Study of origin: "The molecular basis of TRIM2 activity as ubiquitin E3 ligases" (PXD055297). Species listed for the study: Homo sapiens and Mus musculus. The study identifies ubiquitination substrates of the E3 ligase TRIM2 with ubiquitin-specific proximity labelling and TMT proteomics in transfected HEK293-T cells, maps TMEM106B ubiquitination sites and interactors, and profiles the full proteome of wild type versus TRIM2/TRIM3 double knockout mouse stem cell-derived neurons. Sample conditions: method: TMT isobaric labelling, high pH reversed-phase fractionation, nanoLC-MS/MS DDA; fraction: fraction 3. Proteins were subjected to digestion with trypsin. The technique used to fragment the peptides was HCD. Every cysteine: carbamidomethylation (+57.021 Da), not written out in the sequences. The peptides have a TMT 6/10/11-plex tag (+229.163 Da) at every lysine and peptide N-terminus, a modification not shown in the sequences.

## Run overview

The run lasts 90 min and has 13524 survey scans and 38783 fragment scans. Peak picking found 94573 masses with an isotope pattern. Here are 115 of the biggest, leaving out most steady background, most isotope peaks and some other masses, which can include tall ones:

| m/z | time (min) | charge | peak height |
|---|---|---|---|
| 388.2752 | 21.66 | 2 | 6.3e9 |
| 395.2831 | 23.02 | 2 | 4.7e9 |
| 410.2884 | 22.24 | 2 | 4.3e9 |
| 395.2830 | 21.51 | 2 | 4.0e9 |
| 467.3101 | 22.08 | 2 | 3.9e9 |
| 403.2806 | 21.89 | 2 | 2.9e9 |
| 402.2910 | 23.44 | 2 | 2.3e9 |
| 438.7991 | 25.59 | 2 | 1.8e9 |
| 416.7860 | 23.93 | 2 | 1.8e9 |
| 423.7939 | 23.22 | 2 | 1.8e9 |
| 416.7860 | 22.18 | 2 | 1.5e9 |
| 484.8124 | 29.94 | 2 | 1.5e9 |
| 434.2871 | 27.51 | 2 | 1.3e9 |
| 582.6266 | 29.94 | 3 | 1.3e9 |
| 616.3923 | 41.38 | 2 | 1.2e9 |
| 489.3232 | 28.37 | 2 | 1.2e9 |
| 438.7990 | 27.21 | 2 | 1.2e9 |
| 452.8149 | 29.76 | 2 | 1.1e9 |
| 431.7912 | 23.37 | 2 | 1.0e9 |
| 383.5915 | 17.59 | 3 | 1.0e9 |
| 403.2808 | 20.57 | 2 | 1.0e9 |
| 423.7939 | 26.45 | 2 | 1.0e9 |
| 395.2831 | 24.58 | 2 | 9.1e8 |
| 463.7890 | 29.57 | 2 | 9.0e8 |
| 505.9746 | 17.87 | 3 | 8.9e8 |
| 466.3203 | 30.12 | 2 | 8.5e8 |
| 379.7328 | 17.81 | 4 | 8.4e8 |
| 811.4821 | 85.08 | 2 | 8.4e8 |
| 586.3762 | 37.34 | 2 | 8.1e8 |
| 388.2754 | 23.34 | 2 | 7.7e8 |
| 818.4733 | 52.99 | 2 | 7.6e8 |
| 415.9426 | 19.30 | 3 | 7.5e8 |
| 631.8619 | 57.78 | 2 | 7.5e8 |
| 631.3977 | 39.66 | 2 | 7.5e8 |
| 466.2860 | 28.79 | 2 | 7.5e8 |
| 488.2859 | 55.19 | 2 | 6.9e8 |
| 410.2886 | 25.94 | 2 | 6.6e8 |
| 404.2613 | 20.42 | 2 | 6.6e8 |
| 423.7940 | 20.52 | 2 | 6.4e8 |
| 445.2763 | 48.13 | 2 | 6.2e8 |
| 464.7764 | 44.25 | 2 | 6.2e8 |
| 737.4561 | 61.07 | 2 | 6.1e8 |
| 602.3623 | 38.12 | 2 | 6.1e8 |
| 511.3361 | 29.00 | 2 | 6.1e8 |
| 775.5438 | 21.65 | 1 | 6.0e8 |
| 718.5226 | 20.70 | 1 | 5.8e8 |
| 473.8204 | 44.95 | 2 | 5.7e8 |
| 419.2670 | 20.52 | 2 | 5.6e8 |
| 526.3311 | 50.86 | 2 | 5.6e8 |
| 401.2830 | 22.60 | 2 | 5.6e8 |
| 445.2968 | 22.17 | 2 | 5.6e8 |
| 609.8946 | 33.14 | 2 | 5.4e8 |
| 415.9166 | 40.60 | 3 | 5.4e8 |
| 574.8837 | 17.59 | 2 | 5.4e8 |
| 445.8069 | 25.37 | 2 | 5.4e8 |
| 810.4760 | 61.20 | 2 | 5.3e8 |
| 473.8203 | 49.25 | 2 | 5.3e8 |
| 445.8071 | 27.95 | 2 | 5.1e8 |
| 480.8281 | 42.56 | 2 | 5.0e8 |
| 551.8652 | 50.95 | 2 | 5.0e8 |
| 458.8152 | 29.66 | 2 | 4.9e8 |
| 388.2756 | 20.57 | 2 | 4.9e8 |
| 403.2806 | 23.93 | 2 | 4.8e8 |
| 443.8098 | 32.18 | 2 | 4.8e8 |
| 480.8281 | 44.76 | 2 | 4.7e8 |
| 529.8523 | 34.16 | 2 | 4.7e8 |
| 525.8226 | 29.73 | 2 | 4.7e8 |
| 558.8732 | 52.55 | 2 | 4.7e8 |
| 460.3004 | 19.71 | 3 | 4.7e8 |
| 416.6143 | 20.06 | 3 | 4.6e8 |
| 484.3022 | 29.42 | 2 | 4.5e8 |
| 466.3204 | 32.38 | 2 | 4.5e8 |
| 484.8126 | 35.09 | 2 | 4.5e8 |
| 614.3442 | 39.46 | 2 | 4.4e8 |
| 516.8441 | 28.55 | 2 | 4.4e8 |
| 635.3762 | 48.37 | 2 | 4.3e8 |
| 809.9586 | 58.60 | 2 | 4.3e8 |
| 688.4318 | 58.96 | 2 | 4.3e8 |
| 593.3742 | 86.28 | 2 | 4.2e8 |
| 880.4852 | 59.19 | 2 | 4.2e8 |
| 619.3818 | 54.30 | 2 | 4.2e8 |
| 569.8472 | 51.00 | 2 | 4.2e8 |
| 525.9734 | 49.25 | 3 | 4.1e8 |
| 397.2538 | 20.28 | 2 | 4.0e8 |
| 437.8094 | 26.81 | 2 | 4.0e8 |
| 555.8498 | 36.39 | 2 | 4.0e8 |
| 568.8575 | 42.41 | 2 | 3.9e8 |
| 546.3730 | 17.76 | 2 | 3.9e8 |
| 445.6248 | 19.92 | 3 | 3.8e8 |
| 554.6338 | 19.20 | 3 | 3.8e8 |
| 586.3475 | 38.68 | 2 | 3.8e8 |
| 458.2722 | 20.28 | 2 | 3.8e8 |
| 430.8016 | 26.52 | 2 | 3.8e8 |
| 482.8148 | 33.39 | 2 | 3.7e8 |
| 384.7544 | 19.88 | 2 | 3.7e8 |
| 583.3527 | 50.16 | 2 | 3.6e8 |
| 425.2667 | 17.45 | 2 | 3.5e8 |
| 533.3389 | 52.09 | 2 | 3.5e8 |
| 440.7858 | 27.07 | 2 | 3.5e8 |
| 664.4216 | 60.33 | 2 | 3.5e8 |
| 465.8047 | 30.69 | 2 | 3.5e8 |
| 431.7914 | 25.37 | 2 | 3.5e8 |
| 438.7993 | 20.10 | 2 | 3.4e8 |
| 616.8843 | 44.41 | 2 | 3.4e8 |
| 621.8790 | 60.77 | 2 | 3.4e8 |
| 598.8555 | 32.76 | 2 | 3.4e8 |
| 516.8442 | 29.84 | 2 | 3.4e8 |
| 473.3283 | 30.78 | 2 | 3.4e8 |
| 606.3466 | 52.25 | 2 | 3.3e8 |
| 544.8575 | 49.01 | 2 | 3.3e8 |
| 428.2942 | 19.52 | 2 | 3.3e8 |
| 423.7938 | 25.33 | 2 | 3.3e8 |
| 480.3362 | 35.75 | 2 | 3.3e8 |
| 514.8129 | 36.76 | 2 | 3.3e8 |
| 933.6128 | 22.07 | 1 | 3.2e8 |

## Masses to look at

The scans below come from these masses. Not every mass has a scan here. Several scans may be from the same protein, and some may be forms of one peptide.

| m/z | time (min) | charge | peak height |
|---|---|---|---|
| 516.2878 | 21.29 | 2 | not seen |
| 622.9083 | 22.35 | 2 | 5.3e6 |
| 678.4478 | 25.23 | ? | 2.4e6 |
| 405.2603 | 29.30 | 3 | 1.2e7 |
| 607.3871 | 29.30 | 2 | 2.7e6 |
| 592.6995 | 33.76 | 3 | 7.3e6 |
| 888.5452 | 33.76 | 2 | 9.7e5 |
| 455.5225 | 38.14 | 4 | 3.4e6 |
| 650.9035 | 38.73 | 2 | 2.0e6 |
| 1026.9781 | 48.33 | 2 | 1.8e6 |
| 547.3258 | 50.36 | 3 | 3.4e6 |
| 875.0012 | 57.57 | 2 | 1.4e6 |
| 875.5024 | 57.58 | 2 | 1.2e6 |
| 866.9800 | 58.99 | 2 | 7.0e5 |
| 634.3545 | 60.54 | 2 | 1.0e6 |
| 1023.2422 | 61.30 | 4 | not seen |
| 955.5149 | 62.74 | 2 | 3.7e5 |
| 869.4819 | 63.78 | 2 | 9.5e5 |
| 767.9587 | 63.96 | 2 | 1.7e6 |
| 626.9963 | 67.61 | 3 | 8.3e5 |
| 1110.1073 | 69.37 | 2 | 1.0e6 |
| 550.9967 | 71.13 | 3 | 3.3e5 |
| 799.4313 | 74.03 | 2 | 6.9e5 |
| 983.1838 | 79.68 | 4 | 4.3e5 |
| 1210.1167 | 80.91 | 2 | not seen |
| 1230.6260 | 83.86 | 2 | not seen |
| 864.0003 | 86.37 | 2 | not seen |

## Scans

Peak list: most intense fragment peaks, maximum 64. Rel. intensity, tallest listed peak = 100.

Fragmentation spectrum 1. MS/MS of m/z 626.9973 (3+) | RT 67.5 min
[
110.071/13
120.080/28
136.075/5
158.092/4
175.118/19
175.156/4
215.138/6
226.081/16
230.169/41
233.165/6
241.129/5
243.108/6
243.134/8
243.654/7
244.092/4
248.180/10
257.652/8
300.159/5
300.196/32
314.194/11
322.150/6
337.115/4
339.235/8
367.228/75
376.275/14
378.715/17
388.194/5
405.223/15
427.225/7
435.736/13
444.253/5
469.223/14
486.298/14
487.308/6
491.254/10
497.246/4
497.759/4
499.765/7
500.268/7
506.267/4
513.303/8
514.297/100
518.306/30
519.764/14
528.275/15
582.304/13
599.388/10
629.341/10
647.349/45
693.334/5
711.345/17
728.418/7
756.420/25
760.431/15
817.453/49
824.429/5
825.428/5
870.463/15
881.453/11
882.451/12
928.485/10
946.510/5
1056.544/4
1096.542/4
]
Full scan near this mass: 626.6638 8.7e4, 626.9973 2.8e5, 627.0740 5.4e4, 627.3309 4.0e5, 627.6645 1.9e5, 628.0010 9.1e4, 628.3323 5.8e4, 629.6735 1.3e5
Putative peptide: HFIENQGLELFM[Oxidation]R
ID confidence: very high
Protein: Protein zyg-11 homolog B (Zyg11b, Q3UFS0)
Assignments: 514.297 is b2, 367.228 is b1, 817.453 is y7-CH4SO, 647.349 is y5-CH4SO, 230.169 is tag ion, 518.306 is y4-CH4SO, 120.080 is immonium F, 756.420 is b4, 175.118 is y1, 711.345 is y5, 378.715 is b4++, 226.081 is int(EN-H2O), 405.223 is y3-CH4SO, 760.431 is y6-CH4SO, 528.275 is b7++, 870.463 is b5, 486.298 is a2, 519.764 is b7-NH3++, 469.223 is y3, 582.304 is y4, 435.736 is b5++, 110.071 is immonium H, 882.451 is y7 13C, 881.453 is y7, 314.194 is b3++, 599.388 is a3, 491.254 is b6-NH3++, 339.235 is a1, 243.134 is int(IE), 257.652 is b2++, 500.268 is b6++ 13C, 427.225 is b5-NH3++, 499.765 is b6++, 215.138 is int(IE-CO), 322.150 is y2, 243.108 is int(NQ), 693.334 is y5-H2O, 824.429 is y6, 244.092 is int(EN), 158.092 is y1-NH3

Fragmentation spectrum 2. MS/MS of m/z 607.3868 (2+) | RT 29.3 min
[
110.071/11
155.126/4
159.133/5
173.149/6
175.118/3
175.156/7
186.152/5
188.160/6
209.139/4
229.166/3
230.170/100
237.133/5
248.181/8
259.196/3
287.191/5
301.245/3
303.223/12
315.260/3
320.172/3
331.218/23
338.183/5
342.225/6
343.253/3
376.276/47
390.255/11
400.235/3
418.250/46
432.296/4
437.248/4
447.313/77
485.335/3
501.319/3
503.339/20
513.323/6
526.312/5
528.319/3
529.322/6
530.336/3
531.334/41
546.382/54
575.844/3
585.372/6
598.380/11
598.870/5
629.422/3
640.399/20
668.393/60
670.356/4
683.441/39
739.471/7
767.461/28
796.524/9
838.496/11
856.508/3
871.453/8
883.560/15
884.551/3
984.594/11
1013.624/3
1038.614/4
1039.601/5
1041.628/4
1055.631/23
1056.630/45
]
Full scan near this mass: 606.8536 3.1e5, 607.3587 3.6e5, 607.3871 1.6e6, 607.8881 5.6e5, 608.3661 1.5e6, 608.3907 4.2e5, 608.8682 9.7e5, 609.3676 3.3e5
Putative peptide: TSLHVAK
ID confidence: very high
Protein: A-kinase anchor protein 8 (Akap8, Q9DBR0)
Assignments: 230.170 is tag ion, 447.313 is y2, 668.393 is b4, 546.382 is y3, 376.276 is y1, 418.250 is b2, 531.334 is b3, 683.441 is y4, 767.461 is b5, 331.218 is b1, 640.399 is a4, 503.339 is a3, 883.560 is y6, 303.223 is a1, 110.071 is immonium H, 598.380 is prec-H2O++, 390.255 is a2, 838.496 is b6, 796.524 is y5, 739.471 is a5, 342.225 is y4++, 513.323 is b3-H2O, 338.183 is int(SLH), 598.870 is prec-NH3++, 237.133 is int(HV), 437.248 is int(SLHV), 209.139 is int(HV-CO), 400.235 is b2-H2O, 320.172 is int(SLH-H2O)

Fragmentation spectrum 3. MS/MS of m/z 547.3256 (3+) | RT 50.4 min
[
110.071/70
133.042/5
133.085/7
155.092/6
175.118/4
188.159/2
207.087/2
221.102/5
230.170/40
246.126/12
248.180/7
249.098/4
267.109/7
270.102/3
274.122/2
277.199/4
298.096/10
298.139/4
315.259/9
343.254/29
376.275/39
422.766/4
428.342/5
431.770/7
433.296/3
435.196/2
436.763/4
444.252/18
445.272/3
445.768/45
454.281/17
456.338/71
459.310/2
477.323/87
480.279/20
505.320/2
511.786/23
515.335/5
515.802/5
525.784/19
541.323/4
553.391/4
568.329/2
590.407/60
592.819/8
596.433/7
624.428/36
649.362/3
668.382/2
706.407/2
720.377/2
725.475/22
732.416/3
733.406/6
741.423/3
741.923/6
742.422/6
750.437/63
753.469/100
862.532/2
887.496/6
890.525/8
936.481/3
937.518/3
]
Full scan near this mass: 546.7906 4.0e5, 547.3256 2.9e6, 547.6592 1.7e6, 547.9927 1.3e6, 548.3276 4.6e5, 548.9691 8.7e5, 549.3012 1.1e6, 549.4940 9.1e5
Putative peptide: LLPAEHCITK
ID confidence: very high
Protein: Zinc finger MIZ domain-containing protein 1 (Zmiz1, Q6P1E1) (or a close relative)
Assignments: 753.469 is b5, 477.323 is y2, 456.338 is b2, 110.071 is immonium H, 750.437 is y4, 590.407 is y3, 445.768 is b6++, 230.170 is tag ion, 376.275 is y1, 624.428 is b4, 343.254 is b1, 725.475 is a5, 525.784 is b7++, 444.252 is y5++, 246.126 is int(CI-CO), 298.096 is int(HC), 315.259 is a1, 890.525 is b6, 592.819 is y8++, 596.433 is a4, 267.109 is int(EH), 733.406 is y4-NH3, 887.496 is y5, 133.042 is immonium C(cam), 428.342 is a2, 249.098 is int(EH-H2O), 298.139 is int(PAE), 436.763 is b6-H2O++, 553.391 is b3, 541.323 is prec-H2O+++, 649.362 is y9++, 270.102 is int(HC-CO), 435.196 is int(PAEH), 459.310 is y2-H2O, 862.532 is a6, 274.122 is int(CI)

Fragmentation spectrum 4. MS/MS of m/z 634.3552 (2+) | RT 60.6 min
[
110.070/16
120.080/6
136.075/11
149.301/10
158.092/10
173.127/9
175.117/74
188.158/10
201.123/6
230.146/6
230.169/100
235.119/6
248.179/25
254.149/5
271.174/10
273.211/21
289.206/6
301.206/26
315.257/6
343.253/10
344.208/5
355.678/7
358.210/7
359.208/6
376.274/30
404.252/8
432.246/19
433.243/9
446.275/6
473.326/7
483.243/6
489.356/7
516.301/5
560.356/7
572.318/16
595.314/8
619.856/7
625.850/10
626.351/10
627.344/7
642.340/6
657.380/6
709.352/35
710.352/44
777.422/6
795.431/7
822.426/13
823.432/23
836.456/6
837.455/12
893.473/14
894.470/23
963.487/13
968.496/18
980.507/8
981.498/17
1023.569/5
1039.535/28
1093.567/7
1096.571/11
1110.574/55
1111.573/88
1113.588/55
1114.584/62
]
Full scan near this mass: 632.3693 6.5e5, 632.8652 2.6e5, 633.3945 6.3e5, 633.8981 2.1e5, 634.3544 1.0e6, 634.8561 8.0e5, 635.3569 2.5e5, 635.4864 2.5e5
Putative peptide: AMYNLASLR
ID confidence: very high
Protein: ATP-dependent RNA helicase DHX30 (Dhx30, Q99PU8)
Assignments: 230.169 is tag ion, 175.117 is y1, 709.352 is b4, 301.206 is b1, 273.211 is a1, 432.246 is b2, 893.473 is b6, 822.426 is b5, 963.487 is b7-NH3, 136.075 is immonium Y, 271.174 is y2-NH3, 158.092 is y1-NH3, 626.351 is prec-NH3++ 13C, 625.850 is prec-NH3++, 980.507 is b7, 595.314 is b3, 404.252 is a2, 358.210 is y3-NH3, 836.456 is y7, 446.275 is y4

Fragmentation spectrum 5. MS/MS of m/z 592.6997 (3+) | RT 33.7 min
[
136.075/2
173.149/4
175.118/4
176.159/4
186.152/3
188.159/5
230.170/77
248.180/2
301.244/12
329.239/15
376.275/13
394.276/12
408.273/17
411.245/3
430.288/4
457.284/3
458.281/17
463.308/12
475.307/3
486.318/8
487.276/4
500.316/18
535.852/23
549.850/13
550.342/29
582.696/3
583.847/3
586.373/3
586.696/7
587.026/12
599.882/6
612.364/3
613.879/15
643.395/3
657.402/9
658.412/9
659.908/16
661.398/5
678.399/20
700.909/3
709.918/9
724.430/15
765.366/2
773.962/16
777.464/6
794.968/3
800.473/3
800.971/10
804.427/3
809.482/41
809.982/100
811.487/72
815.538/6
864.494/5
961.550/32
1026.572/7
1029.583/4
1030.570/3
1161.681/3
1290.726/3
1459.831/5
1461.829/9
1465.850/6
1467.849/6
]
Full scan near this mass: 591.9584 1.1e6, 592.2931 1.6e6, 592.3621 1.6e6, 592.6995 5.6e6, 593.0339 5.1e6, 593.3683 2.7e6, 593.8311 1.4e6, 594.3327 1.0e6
Putative peptide: VEKPSVQSSK
ID confidence: very high
Protein: Microtubule-associated protein 6 (Map6, Q7TSJ2)
Assignments: 230.170 is tag ion, 961.550 is y7, 550.342 is y3, 678.399 is y4, 500.316 is b5++, 408.273 is b3++, 458.281 is b2, 659.908 is y8++, 724.430 is y9++, 329.239 is b1, 613.879 is b7++, 376.275 is y1, 549.850 is b6++, 463.308 is y2, 587.026 is prec-NH3+++, 301.244 is a1, 586.696 is prec-H2O+++, 815.538 is b3, 777.464 is y5, 864.494 is y6, 430.288 is a2, 700.909 is b9++

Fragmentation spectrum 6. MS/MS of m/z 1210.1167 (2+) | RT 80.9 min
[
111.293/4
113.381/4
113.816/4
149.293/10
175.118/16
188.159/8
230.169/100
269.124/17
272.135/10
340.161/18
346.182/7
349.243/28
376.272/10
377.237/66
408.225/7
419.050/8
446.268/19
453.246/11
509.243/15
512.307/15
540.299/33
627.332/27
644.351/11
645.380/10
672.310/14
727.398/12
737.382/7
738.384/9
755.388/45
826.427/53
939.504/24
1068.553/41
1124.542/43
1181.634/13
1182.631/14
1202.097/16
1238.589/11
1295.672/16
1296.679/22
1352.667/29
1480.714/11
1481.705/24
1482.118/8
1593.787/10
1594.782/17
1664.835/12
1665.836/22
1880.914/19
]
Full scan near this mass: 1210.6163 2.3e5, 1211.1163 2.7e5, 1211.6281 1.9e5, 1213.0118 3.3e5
Putative peptide: FYSQAIELNPGNAIYYGNR
ID confidence: very high
Protein: Serine/threonine-protein phosphatase 5 (Ppp5c, Q60676)
Assignments: 230.169 is tag ion, 377.237 is b1, 826.427 is b5, 755.388 is b4, 1124.542 is y10, 1068.553 is b7, 540.299 is b2, 349.243 is a1, 627.332 is b3, 939.504 is b6, 1296.679 is b9 13C, 1665.836 is y15 13C, 340.161 is int(PGNA), 1594.782 is y14 13C, 269.124 is int(NPG), 175.118 is y1, 1295.672 is b9, 512.307 is a2, 509.243 is y4, 672.310 is y5, 1182.631 is b8 13C, 1181.634 is b8, 727.398 is a4, 1664.835 is y15, 1480.714 is y13, 453.246 is int(PGNAI), 1238.589 is y11, 1593.787 is y14, 272.135 is y2-NH3, 737.382 is b4-H2O, 346.182 is y3

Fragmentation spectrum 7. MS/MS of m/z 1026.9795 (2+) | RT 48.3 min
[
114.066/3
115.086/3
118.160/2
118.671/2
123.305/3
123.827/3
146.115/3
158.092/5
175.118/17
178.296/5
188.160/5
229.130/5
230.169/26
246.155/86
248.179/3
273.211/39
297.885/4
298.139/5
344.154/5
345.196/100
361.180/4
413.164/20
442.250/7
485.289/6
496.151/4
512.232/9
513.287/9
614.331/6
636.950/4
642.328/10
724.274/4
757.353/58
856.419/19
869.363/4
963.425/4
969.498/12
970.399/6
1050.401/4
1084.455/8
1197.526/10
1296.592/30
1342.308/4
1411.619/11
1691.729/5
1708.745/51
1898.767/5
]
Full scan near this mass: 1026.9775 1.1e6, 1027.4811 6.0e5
Putative peptide: DPAEDVINTQCGYDAR
ID confidence: very high
Protein: Tetraspanin-5 (Tspan5, P62080)
Assignments: 345.196 is b1, 246.155 is y2, 757.353 is b5, 1708.745 is y15, 1296.592 is y11, 230.169 is tag ion, 413.164 is int(PAED), 856.419 is b6, 175.118 is y1, 969.498 is b7, 1411.619 is y12, 1197.526 is y10, 642.328 is b4, 512.232 is int(PAEDV), 513.287 is b3, 442.250 is b2, 485.289 is a3, 970.399 is y8, 614.331 is a4, 1691.729 is y15-NH3, 158.092 is y1-NH3, 229.130 is y2-NH3, 298.139 is int(PAE), 344.154 is y3-NH3, 361.180 is y3, 724.274 is y6-NH3

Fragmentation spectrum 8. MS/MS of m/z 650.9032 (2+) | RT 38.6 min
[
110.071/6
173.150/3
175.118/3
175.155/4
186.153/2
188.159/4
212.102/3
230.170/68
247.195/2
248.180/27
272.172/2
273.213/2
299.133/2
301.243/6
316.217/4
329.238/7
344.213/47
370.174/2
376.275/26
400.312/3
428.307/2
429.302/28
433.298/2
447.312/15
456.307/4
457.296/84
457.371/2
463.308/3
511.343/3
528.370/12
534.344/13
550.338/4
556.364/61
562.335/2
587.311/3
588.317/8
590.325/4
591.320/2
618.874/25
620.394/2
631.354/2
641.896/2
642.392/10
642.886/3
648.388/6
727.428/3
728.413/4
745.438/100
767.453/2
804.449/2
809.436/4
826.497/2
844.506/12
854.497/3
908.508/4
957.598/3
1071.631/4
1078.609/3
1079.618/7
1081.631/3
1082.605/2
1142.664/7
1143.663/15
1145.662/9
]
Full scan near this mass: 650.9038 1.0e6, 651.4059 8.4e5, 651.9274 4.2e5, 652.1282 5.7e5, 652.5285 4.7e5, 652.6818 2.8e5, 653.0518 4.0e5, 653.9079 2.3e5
Putative peptide: NLVPNSAK
ID confidence: very high
Protein: CLIP-associating protein 2 (Clasp2, Q8BRT1)
Assignments: 745.438 is y5, 457.296 is b2, 230.170 is tag ion, 556.364 is b3, 344.213 is b1, 429.302 is a2, 376.275 is y1, 447.312 is y2, 534.344 is y3, 528.370 is a3, 844.506 is y6, 642.392 is prec-NH3++, 648.388 is y4, 316.217 is a1, 908.508 is b7-NH3, 728.413 is y5-NH3, 212.102 is int(PN), 727.428 is y5-H2O, 854.497 is b6, 957.598 is y7, 767.453 is b5, 631.354 is y4-NH3, 370.174 is int(PNSA), 641.896 is prec-H2O++, 299.133 is int(PNS), 826.497 is y6-H2O

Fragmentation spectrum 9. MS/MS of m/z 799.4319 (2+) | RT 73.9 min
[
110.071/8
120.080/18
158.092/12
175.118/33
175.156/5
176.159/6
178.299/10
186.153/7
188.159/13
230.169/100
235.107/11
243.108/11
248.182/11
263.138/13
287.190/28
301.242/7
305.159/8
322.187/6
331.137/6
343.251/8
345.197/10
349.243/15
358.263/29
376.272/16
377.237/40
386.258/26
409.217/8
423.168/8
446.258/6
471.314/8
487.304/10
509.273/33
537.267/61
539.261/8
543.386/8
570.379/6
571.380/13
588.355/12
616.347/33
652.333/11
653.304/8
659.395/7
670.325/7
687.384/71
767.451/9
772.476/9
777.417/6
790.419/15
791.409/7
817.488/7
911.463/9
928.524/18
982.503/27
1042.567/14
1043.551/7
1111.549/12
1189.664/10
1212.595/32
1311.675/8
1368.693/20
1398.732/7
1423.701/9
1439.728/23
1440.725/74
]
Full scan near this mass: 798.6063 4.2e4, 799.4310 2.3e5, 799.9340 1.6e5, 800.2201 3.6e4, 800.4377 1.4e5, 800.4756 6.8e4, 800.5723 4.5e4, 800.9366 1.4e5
Putative peptide: GVTEAIQNFSFR
ID confidence: very high
Protein: CLIP-associating protein 2 (Clasp2, Q8BRT1)
Assignments: 230.169 is tag ion, 687.384 is b5, 175.118 is y1, 616.347 is b4, 1212.595 is y10, 358.263 is a2, 287.190 is b1, 982.503 is y8, 386.258 is b2, 120.080 is immonium F, 928.524 is b7, 790.419 is prec-H2O++, 1042.567 is b8, 158.092 is y1-NH3, 588.355 is a4, 1111.549 is y9, 235.107 is int(FS), 243.108 is int(QN), 487.304 is b3, 911.463 is y7, 653.304 is y5-NH3, 305.159 is y2-NH3, 409.217 is y3, 539.261 is y4-NH3, 670.325 is y5, 322.187 is y2

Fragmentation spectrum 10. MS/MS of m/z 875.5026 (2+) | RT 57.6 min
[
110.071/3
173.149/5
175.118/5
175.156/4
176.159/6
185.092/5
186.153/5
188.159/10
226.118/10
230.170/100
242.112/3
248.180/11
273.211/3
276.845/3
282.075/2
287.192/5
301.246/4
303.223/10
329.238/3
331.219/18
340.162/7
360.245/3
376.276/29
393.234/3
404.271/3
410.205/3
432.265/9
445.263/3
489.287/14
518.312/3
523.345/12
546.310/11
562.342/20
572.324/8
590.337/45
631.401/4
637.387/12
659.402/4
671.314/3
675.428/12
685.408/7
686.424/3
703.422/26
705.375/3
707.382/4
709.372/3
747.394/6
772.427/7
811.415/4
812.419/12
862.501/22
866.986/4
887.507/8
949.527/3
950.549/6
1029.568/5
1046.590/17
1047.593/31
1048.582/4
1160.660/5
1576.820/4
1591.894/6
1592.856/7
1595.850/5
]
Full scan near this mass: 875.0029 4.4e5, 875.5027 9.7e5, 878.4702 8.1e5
Putative peptide: TTGTLPSPQNFK picked at isotope +1
ID confidence: very high
Protein: MAGUK p55 subfamily member 3 (Mpp3, O88910)
Assignments: 230.170 is tag ion, 590.337 is b4, 1047.593 is y7 13C, 376.276 is y1, 703.422 is b5, 862.501 is y5, 562.342 is a4, 331.219 is b1, 1046.590 is y7, 489.287 is b3, 523.345 is y2, 675.428 is a5, 637.387 is y3, 303.223 is a1, 432.265 is b2, 572.324 is b4-H2O, 887.507 is b7, 685.408 is b5-H2O, 340.162 is int(PQN), 1029.568 is y7-NH3, 949.527 is y6, 404.271 is a2, 671.314 is int(PSPQNF), 410.205 is int(PSPQ)

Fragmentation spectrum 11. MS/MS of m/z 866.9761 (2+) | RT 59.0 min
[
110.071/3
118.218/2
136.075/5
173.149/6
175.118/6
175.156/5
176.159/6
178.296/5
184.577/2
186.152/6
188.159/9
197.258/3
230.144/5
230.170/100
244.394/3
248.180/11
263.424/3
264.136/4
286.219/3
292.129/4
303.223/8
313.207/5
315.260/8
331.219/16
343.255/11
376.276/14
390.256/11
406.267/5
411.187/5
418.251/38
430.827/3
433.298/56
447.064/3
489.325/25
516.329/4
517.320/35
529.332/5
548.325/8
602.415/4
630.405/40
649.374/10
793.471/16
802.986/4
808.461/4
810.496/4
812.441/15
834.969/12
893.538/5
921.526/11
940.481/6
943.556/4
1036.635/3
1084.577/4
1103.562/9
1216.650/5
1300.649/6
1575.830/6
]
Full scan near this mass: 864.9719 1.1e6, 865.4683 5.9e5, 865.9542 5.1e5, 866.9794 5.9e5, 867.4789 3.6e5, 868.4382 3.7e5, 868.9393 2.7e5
Putative peptide: TSVLYQYTDGK
ID confidence: very high
Protein: Ras-related protein Rab-27A (Rab27a, Q9ERI2)
Assignments: 230.170 is tag ion, 433.298 is y2, 630.405 is b4, 418.251 is b2, 517.320 is b3, 489.325 is a3, 331.219 is b1, 793.471 is b5, 812.441 is y5, 376.276 is y1, 921.526 is b6, 390.256 is a2, 649.374 is y4, 1103.562 is y7, 303.223 is a1, 548.325 is y3, 1216.650 is y8, 136.075 is immonium Y, 292.129 is int(YQ), 264.136 is int(YQ-CO)

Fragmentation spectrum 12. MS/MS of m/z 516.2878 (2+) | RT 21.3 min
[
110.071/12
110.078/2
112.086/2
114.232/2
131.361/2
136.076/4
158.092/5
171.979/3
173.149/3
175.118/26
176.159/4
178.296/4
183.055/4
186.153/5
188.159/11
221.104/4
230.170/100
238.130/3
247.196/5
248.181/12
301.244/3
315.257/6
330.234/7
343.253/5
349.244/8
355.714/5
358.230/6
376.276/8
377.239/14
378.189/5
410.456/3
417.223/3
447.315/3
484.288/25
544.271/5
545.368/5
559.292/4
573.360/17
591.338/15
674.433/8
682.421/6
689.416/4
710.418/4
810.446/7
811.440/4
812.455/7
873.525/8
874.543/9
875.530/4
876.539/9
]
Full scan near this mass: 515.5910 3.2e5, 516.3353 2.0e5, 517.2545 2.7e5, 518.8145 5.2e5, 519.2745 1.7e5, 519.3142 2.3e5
Putative peptide: no reliable match

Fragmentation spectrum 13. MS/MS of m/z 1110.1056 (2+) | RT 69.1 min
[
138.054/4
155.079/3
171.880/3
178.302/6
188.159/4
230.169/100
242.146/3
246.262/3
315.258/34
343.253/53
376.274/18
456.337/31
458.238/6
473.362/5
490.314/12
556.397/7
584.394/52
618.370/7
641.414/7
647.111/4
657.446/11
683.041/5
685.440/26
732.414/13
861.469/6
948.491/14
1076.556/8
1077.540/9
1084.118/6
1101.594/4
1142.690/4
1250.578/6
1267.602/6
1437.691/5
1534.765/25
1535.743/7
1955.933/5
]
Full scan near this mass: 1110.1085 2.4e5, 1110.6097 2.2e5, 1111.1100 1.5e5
Putative peptide: IIQTPGLW[Trp->Kynurenin]ESENQNK
ID confidence: high
Protein: Ras-related protein Rab-18 (Rab18, P35293)
Assignments: 230.169 is tag ion, 343.253 is b1, 584.394 is b3, 315.258 is a1, 456.337 is b2, 685.440 is b4, 1534.765 is y11, 376.274 is y1, 948.491 is y6, 732.414 is y4, 490.314 is y2, 657.446 is a4, 1077.540 is y7, 618.370 is y3, 556.397 is a3, 1250.578 is y8-NH3, 1267.602 is y8, 861.469 is y5, 458.238 is int(PGLW[Trp->Kynurenin]), 1437.691 is y10, 1142.690 is b8, 1101.594 is prec-NH3++, 155.079 is int(PG)

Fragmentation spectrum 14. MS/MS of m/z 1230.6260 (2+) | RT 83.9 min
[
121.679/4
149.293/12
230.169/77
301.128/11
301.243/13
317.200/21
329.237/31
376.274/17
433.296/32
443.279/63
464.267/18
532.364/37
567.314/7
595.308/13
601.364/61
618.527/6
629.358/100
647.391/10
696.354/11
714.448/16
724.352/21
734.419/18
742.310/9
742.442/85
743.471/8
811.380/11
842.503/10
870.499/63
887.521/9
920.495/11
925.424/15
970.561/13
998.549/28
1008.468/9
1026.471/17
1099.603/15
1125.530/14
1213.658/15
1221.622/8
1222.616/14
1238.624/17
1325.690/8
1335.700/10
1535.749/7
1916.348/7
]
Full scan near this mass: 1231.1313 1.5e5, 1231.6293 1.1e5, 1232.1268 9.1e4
Putative peptide: SFMESGGTVLSTNWSDVGK
ID confidence: very high
Protein: Protein SGT1 homolog (Sugt1, Q9CX34)
Assignments: 230.169 is tag ion, 532.364 is y3, 433.296 is y2, 724.352 is b4, 317.200 is b1, 464.267 is b2, 734.419 is y5, 1238.624 is b10, 1026.471 is b8, 376.274 is y1, 925.424 is b7, 1222.616 is y9, 1125.530 is b9, 595.308 is b3, 696.354 is a4, 811.380 is b5, 920.495 is y6, 647.391 is y4, 1335.700 is y10, 1008.468 is b8-H2O, 1221.622 is prec-H2O++, 567.314 is a3

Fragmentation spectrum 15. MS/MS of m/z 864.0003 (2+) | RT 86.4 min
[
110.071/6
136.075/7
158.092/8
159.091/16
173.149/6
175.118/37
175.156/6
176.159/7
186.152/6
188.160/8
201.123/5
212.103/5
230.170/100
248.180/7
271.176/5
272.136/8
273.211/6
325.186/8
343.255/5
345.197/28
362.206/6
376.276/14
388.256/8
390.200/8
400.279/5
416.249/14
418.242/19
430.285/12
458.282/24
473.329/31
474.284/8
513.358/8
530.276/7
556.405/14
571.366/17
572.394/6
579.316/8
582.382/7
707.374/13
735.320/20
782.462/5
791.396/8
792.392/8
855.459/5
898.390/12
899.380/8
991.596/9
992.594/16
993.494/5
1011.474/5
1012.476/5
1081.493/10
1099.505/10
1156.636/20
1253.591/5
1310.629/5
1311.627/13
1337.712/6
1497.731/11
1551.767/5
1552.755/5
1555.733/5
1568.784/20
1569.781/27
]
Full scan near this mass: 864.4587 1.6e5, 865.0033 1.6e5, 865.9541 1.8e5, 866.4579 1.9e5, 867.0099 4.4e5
Putative peptide: DILPNLVSLDVSGR
ID confidence: high
Protein: Protein zyg-11 homolog B (Zyg11b, Q3UFS0)
Assignments: 230.170 is tag ion, 175.118 is y1, 345.197 is b1, 458.282 is b2, 1156.636 is y11, 418.242 is y4, 571.366 is b3, 430.285 is a2, 325.186 is int(LPN), 158.092 is y1-NH3, 782.462 is b5

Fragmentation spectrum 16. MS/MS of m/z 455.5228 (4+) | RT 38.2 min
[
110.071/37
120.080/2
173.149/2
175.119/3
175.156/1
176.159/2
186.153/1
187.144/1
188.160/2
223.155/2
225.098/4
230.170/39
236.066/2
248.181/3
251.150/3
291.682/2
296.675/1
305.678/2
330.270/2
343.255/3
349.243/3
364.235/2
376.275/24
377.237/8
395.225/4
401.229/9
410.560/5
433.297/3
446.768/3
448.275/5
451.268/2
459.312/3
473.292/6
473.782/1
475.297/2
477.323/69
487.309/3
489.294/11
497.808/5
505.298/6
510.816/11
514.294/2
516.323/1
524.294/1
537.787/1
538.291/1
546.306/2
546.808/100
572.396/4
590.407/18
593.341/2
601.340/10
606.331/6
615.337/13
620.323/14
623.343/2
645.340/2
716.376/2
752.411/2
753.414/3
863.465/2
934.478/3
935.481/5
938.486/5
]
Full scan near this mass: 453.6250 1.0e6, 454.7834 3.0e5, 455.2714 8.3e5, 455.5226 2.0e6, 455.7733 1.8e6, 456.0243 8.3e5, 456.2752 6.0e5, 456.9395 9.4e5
Putative peptide: FAGDKDHLTK
ID confidence: very high
Protein: Protein S100-A10 (S100a10, P08207)
Assignments: 546.808 is b6++, 477.323 is y2, 230.170 is tag ion, 110.071 is immonium H, 376.275 is y1, 590.407 is y3, 620.323 is b4, 615.337 is b7++, 489.294 is b5++, 377.237 is b1, 473.292 is int(DK), 606.331 is b7-H2O++, 505.298 is b3, 448.275 is b2, 410.560 is b7+++, 572.396 is y3-H2O, 459.312 is y2-H2O, 251.150 is int(HL), 349.243 is a1, 645.340 is int(GDKD), 223.155 is int(HL-CO), 120.080 is immonium F, 364.235 is y4++, 451.268 is prec-NH3++++, 538.291 is b6-NH3++

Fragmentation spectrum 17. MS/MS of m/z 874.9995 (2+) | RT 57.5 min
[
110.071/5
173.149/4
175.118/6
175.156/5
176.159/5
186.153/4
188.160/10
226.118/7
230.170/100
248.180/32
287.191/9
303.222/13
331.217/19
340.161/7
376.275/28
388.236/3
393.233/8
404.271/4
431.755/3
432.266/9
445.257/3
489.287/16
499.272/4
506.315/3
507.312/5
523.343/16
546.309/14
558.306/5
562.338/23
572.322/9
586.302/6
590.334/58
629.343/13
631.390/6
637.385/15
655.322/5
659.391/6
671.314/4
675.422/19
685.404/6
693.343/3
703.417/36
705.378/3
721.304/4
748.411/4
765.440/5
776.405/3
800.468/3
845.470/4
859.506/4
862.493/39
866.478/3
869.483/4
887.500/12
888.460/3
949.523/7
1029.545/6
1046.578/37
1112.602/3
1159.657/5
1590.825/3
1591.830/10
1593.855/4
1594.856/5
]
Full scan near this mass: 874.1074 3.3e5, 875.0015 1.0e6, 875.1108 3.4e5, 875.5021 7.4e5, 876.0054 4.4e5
Putative peptide: TTGTLPSPQNFK
ID confidence: very high
Protein: MAGUK p55 subfamily member 3 (Mpp3, O88910)
Assignments: 230.170 is tag ion, 590.334 is b4, 862.493 is y5, 1046.578 is y7, 703.417 is b5, 376.275 is y1, 562.338 is a4, 675.422 is a5, 331.217 is b1, 489.287 is b3, 523.343 is y2, 637.385 is y3, 303.222 is a1, 887.500 is b7, 572.322 is b4-H2O, 432.266 is b2, 226.118 is int(PQ), 949.523 is y6, 340.161 is int(PQN), 1029.545 is y7-NH3, 685.404 is b5-H2O, 765.440 is y4, 1159.657 is y8, 859.506 is a7, 404.271 is a2, 869.483 is b7-H2O, 671.314 is int(PSPQNF), 748.411 is y4-NH3, 845.470 is y5-NH3, 800.468 is b6, 866.478 is prec-NH3++, 1112.602 is b9, 506.315 is y2-NH3

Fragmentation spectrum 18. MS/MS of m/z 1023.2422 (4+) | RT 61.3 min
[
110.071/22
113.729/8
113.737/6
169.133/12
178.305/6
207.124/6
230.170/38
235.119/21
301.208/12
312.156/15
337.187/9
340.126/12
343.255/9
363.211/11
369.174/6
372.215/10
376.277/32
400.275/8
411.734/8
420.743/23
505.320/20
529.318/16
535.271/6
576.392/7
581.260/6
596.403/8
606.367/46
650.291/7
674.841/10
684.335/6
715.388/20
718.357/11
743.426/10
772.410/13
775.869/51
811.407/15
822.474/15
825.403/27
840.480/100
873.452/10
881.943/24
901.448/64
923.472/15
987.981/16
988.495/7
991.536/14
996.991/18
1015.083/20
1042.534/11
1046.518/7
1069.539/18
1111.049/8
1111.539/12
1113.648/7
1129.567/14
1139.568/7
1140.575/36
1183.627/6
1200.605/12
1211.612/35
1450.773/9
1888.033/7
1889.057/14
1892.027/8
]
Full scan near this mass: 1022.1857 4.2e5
Putative peptide: AVEGEGEPAAAHSDVLTEVEGPVDTAEASSDPHTEK
ID confidence: high
Protein: A-kinase anchor protein 8 (Akap8, Q9DBR0)
Assignments: 840.480 is y5, 901.448 is b7, 775.869 is b14++, 606.367 is y3, 230.170 is tag ion, 1140.575 is b10, 1211.612 is b11, 376.277 is y1, 825.403 is b15++, 881.943 is b16++, 420.743 is y5++, 110.071 is immonium H, 235.119 is int(PH), 505.320 is y2, 715.388 is b5, 996.991 is b18++, 1069.539 is b9, 529.318 is b3, 987.981 is b18-H2O++, 923.472 is b17-H2O++, 312.156 is int(PVD), 822.474 is y5-H2O, 1129.567 is y8, 772.410 is b6, 340.126 is int(HSD), 1200.605 is y9, 301.208 is b1, 1042.534 is y7, 718.357 is b13++, 363.211 is y4-H2O++, 873.452 is a7, 372.215 is y4++, 674.841 is b12++, 743.426 is y4, 411.734 is y5-H2O++, 1111.049 is b20++, 400.275 is b2, 1139.568 is b21++, 1046.518 is b19++, 207.124 is int(PH-CO)

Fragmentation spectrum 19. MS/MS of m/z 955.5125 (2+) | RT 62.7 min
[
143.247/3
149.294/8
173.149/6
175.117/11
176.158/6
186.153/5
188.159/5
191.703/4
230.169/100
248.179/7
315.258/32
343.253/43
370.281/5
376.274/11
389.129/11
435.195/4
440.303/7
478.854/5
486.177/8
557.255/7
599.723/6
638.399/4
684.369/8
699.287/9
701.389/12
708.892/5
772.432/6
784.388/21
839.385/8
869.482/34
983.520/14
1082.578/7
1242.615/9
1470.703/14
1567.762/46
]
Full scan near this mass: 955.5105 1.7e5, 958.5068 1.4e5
Putative peptide: LPPMCVNPAPGGTITR
ID confidence: very high
Protein: ATP-dependent RNA helicase DHX30 (Dhx30, Q99PU8)
Assignments: 230.169 is tag ion, 1567.762 is y15, 343.253 is b1, 869.482 is y9, 315.258 is a1, 784.388 is y15++, 983.520 is y10, 1470.703 is y14, 701.389 is y7, 389.129 is int(PMC), 175.117 is y1, 699.287 is int(PPMCVN), 1242.615 is y12, 486.177 is int(PPMC), 684.369 is y7-NH3, 440.303 is b2, 1082.578 is y11, 772.432 is y8

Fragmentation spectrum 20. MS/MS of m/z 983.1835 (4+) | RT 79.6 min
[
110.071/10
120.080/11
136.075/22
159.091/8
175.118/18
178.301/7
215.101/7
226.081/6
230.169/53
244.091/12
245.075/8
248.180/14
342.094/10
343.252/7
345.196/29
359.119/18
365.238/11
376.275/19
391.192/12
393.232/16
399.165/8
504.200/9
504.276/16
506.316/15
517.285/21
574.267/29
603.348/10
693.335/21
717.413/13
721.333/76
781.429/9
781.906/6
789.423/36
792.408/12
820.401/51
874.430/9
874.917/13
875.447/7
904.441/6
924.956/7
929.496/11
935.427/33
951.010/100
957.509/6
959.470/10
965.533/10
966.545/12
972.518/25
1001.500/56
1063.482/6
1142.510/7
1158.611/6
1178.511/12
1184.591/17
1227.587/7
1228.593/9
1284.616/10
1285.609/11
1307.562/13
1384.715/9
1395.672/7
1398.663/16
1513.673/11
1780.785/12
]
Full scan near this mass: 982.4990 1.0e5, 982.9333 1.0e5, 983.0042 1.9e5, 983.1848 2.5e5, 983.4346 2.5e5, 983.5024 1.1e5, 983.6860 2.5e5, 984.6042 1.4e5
Putative peptide: N[Deamidated]GDGFVDQDEYIADM[Oxidation]FSHEDNGPEPDWVLSER
ID confidence: high
Protein: Reticulocalbin-1 (Rcn1, Q05186)
Assignments: 721.333 is b5, 1001.500 is y8, 230.169 is tag ion, 820.401 is b6, 789.423 is y6, 935.427 is b7, 574.267 is b4, 345.196 is b1, 136.075 is immonium Y, 693.335 is a5, 175.118 is y1, 359.119 is int(DQD), 1398.663 is y12, 504.276 is y4, 1307.562 is b10, 391.192 is y3, 244.091 is int(DQ), 792.408 is a6, 1178.511 is b9, 1285.609 is y11 13C, 1513.673 is y13, 120.080 is immonium F, 603.348 is y5, 1284.616 is y11, 110.071 is immonium H, 1228.593 is y10 13C, 159.091 is immonium W, 399.165 is int(PDW), 245.075 is int(DE), 215.101 is int(VD), 1227.587 is y10, 1063.482 is b8, 904.441 is y7

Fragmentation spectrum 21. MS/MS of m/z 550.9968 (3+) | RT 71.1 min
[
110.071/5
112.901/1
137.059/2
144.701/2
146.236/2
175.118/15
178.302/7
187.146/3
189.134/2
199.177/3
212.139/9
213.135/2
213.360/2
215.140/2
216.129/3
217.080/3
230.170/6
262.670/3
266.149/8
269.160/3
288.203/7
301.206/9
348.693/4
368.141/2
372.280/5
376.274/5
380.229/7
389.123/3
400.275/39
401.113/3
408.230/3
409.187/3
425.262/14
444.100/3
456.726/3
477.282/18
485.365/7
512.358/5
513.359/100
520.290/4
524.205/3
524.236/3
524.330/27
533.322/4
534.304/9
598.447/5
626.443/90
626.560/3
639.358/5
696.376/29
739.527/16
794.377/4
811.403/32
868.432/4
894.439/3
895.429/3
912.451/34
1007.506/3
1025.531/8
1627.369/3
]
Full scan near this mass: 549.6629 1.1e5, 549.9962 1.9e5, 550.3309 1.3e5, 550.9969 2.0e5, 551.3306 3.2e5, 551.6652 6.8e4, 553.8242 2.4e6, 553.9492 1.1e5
Putative peptide: AVLLLTDGDVHIR
ID confidence: very high
Protein: ATP-dependent RNA helicase DHX30 (Dhx30, Q99PU8)
Assignments: 513.359 is b3, 626.443 is b4, 400.275 is b2, 912.451 is y8, 811.403 is y7, 696.376 is y6, 524.330 is y4, 739.527 is b5, 175.118 is y1, 425.262 is y3, 301.206 is b1, 1025.531 is y9, 288.203 is y2, 485.365 is a3, 230.170 is tag ion, 110.071 is immonium H, 372.280 is a2, 639.358 is y5, 598.447 is a4, 348.693 is y6++, 794.377 is y7-NH3, 895.429 is y8-NH3, 408.230 is y3-NH3, 262.670 is y4++, 217.080 is int(TD), 456.726 is y8++, 894.439 is y8-H2O, 187.146 is int(LT-CO), 215.140 is int(LT), 213.135 is y3++

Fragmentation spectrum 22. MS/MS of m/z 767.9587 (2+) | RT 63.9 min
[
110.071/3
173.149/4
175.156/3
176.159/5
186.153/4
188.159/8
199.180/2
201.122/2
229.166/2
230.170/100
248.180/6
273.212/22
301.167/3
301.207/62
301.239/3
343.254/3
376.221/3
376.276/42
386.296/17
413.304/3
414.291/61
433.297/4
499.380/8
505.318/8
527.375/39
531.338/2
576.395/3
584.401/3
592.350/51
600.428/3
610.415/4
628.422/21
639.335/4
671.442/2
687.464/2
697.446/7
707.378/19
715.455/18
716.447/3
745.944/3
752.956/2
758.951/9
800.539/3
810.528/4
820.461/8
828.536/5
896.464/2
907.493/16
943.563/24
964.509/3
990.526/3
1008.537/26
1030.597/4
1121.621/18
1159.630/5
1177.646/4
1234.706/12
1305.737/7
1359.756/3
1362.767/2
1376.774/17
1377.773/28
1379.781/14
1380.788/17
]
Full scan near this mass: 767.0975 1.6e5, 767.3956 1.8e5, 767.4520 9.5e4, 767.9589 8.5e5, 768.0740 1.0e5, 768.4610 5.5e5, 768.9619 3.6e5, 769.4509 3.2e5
Putative peptide: ALLTSIDSEK
ID confidence: very high
Protein: Secretogranin-3 (Scg3, P47867)
Assignments: 230.170 is tag ion, 301.207 is b1, 414.291 is b2, 592.350 is y3, 376.276 is y1, 527.375 is b3, 1008.537 is y7, 943.563 is b7, 273.212 is a1, 628.422 is b4, 707.378 is y4, 1121.621 is y8, 715.455 is b5, 386.296 is a2, 907.493 is y6, 1234.706 is y9, 758.951 is prec-H2O++, 505.318 is y2, 499.380 is a3, 820.461 is y5, 697.446 is b5-H2O, 828.536 is b6, 1159.630 is b9, 810.528 is b6-H2O, 1030.597 is b8, 610.415 is b4-H2O, 600.428 is a4, 990.526 is y7-H2O, 800.539 is a6, 687.464 is a5, 201.122 is int(SI)

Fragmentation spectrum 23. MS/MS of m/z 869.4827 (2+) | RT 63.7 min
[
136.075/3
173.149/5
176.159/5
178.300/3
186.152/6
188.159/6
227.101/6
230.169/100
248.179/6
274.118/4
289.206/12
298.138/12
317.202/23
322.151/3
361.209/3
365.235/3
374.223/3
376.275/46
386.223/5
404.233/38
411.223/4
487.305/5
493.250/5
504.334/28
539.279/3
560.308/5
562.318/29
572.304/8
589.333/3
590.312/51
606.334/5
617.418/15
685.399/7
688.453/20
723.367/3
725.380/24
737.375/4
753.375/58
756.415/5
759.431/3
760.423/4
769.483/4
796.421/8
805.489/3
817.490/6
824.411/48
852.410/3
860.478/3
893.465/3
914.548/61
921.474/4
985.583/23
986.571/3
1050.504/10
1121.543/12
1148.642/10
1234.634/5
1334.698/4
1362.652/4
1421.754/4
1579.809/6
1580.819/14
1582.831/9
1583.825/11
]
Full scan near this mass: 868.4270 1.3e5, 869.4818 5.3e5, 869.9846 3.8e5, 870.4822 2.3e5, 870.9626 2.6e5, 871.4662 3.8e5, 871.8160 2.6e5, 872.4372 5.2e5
Putative peptide: SSWYAPEALQK
ID confidence: very high
Protein: Stromal interaction molecule 1 (Stim1, P70302)
Assignments: 230.169 is tag ion, 914.548 is y6, 753.375 is b4, 590.312 is b3, 824.411 is b5, 376.275 is y1, 404.233 is b2, 562.318 is a3, 504.334 is y2, 725.380 is a4, 317.202 is b1, 985.583 is y7, 688.453 is y4, 617.418 is y3, 1121.543 is b8, 298.138 is int(APE), 289.206 is a1, 1050.504 is b7, 1148.642 is y8, 796.421 is a5, 572.304 is b3-H2O, 227.101 is int(PE), 817.490 is y5, 1234.634 is b9, 487.305 is y2-NH3, 386.223 is b2-H2O, 411.223 is int(PEAL), 1421.754 is y10, 274.118 is int(SW), 860.478 is prec-H2O++, 136.075 is immonium Y, 539.279 is int(PEALQ)

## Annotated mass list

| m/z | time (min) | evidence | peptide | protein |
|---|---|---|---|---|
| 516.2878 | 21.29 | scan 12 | unlabelled | - |
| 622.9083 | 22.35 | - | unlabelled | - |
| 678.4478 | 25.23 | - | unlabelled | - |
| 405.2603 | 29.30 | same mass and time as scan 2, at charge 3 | TSLHVAK | Akap8 |
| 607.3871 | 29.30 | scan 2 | TSLHVAK | Akap8 |
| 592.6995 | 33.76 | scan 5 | VEKPSVQSSK | Map6 |
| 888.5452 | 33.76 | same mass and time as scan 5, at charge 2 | VEKPSVQSSK | Map6 |
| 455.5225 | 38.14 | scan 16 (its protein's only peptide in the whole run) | FAGDKDHLTK | S100a10 (rests on one peptide) |
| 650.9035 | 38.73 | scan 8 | NLVPNSAK | Clasp2 |
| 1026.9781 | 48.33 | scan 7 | DPAEDVINTQCGYDAR | Tspan5 |
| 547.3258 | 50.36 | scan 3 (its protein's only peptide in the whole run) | LLPAEHCITK | Zmiz1 (or a close relative) (rests on one peptide) |
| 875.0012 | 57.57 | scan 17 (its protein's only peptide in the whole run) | TTGTLPSPQNFK | Mpp3 (rests on one peptide) |
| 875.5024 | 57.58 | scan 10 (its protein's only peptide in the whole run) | TTGTLPSPQNFK picked at isotope +1 | Mpp3 (rests on one peptide) |
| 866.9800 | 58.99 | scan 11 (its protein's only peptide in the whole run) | TSVLYQYTDGK | Rab27a (rests on one peptide) |
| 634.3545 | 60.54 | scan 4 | AMYNLASLR | Dhx30 |
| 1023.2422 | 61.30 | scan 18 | AVEGEGEPAAAHSDVLTEVEGPVDTAEASSDPHTEK | Akap8 |
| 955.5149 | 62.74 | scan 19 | LPPMCVNPAPGGTITR | Dhx30 |
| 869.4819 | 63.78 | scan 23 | SSWYAPEALQK | Stim1 |
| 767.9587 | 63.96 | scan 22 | ALLTSIDSEK | Scg3 |
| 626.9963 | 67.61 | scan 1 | HFIENQGLELFM[Oxidation]R | Zyg11b |
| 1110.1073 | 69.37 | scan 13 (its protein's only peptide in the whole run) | IIQTPGLW[Trp->Kynurenin]ESENQNK | Rab18 (rests on one peptide) |
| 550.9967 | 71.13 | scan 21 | AVLLLTDGDVHIR | Dhx30 |
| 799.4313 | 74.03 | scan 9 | GVTEAIQNFSFR | Clasp2 |
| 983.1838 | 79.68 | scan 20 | N[Deamidated]GDGFVDQDEYIADM[Oxidation]FSHEDNGPEPDWVLSER | Rcn1 |
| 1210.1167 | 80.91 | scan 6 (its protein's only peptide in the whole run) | FYSQAIELNPGNAIYYGNR | Ppp5c (rests on one peptide) |
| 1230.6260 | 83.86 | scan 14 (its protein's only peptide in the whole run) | SFMESGGTVLSTNWSDVGK | Sugt1 (rests on one peptide) |
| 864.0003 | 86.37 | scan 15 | DILPNLVSLDVSGR | Zyg11b |

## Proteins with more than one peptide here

- Scans 1 and 15: 2 peptides of Protein zyg-11 homolog B (Zyg11b, Q3UFS0). These scans cover residues 263-276 and 534-546 of its 744 residues.
- Scans 2 and 18: 2 peptides of A-kinase anchor protein 8 (Akap8, Q9DBR0). These scans cover residues 515-521 and 584-619 of its 687 residues.
- Scans 4, 19 and 21: 3 peptides of ATP-dependent RNA helicase DHX30 (Dhx30, Q99PU8). These scans cover residues 49-64, 351-359 and 1121-1133 of its 1217 residues.
- Scans 8 and 9: 2 peptides of CLIP-associating protein 2 (Clasp2, Q8BRT1). These scans cover residues 190-197 and 935-946 of its 1286 residues.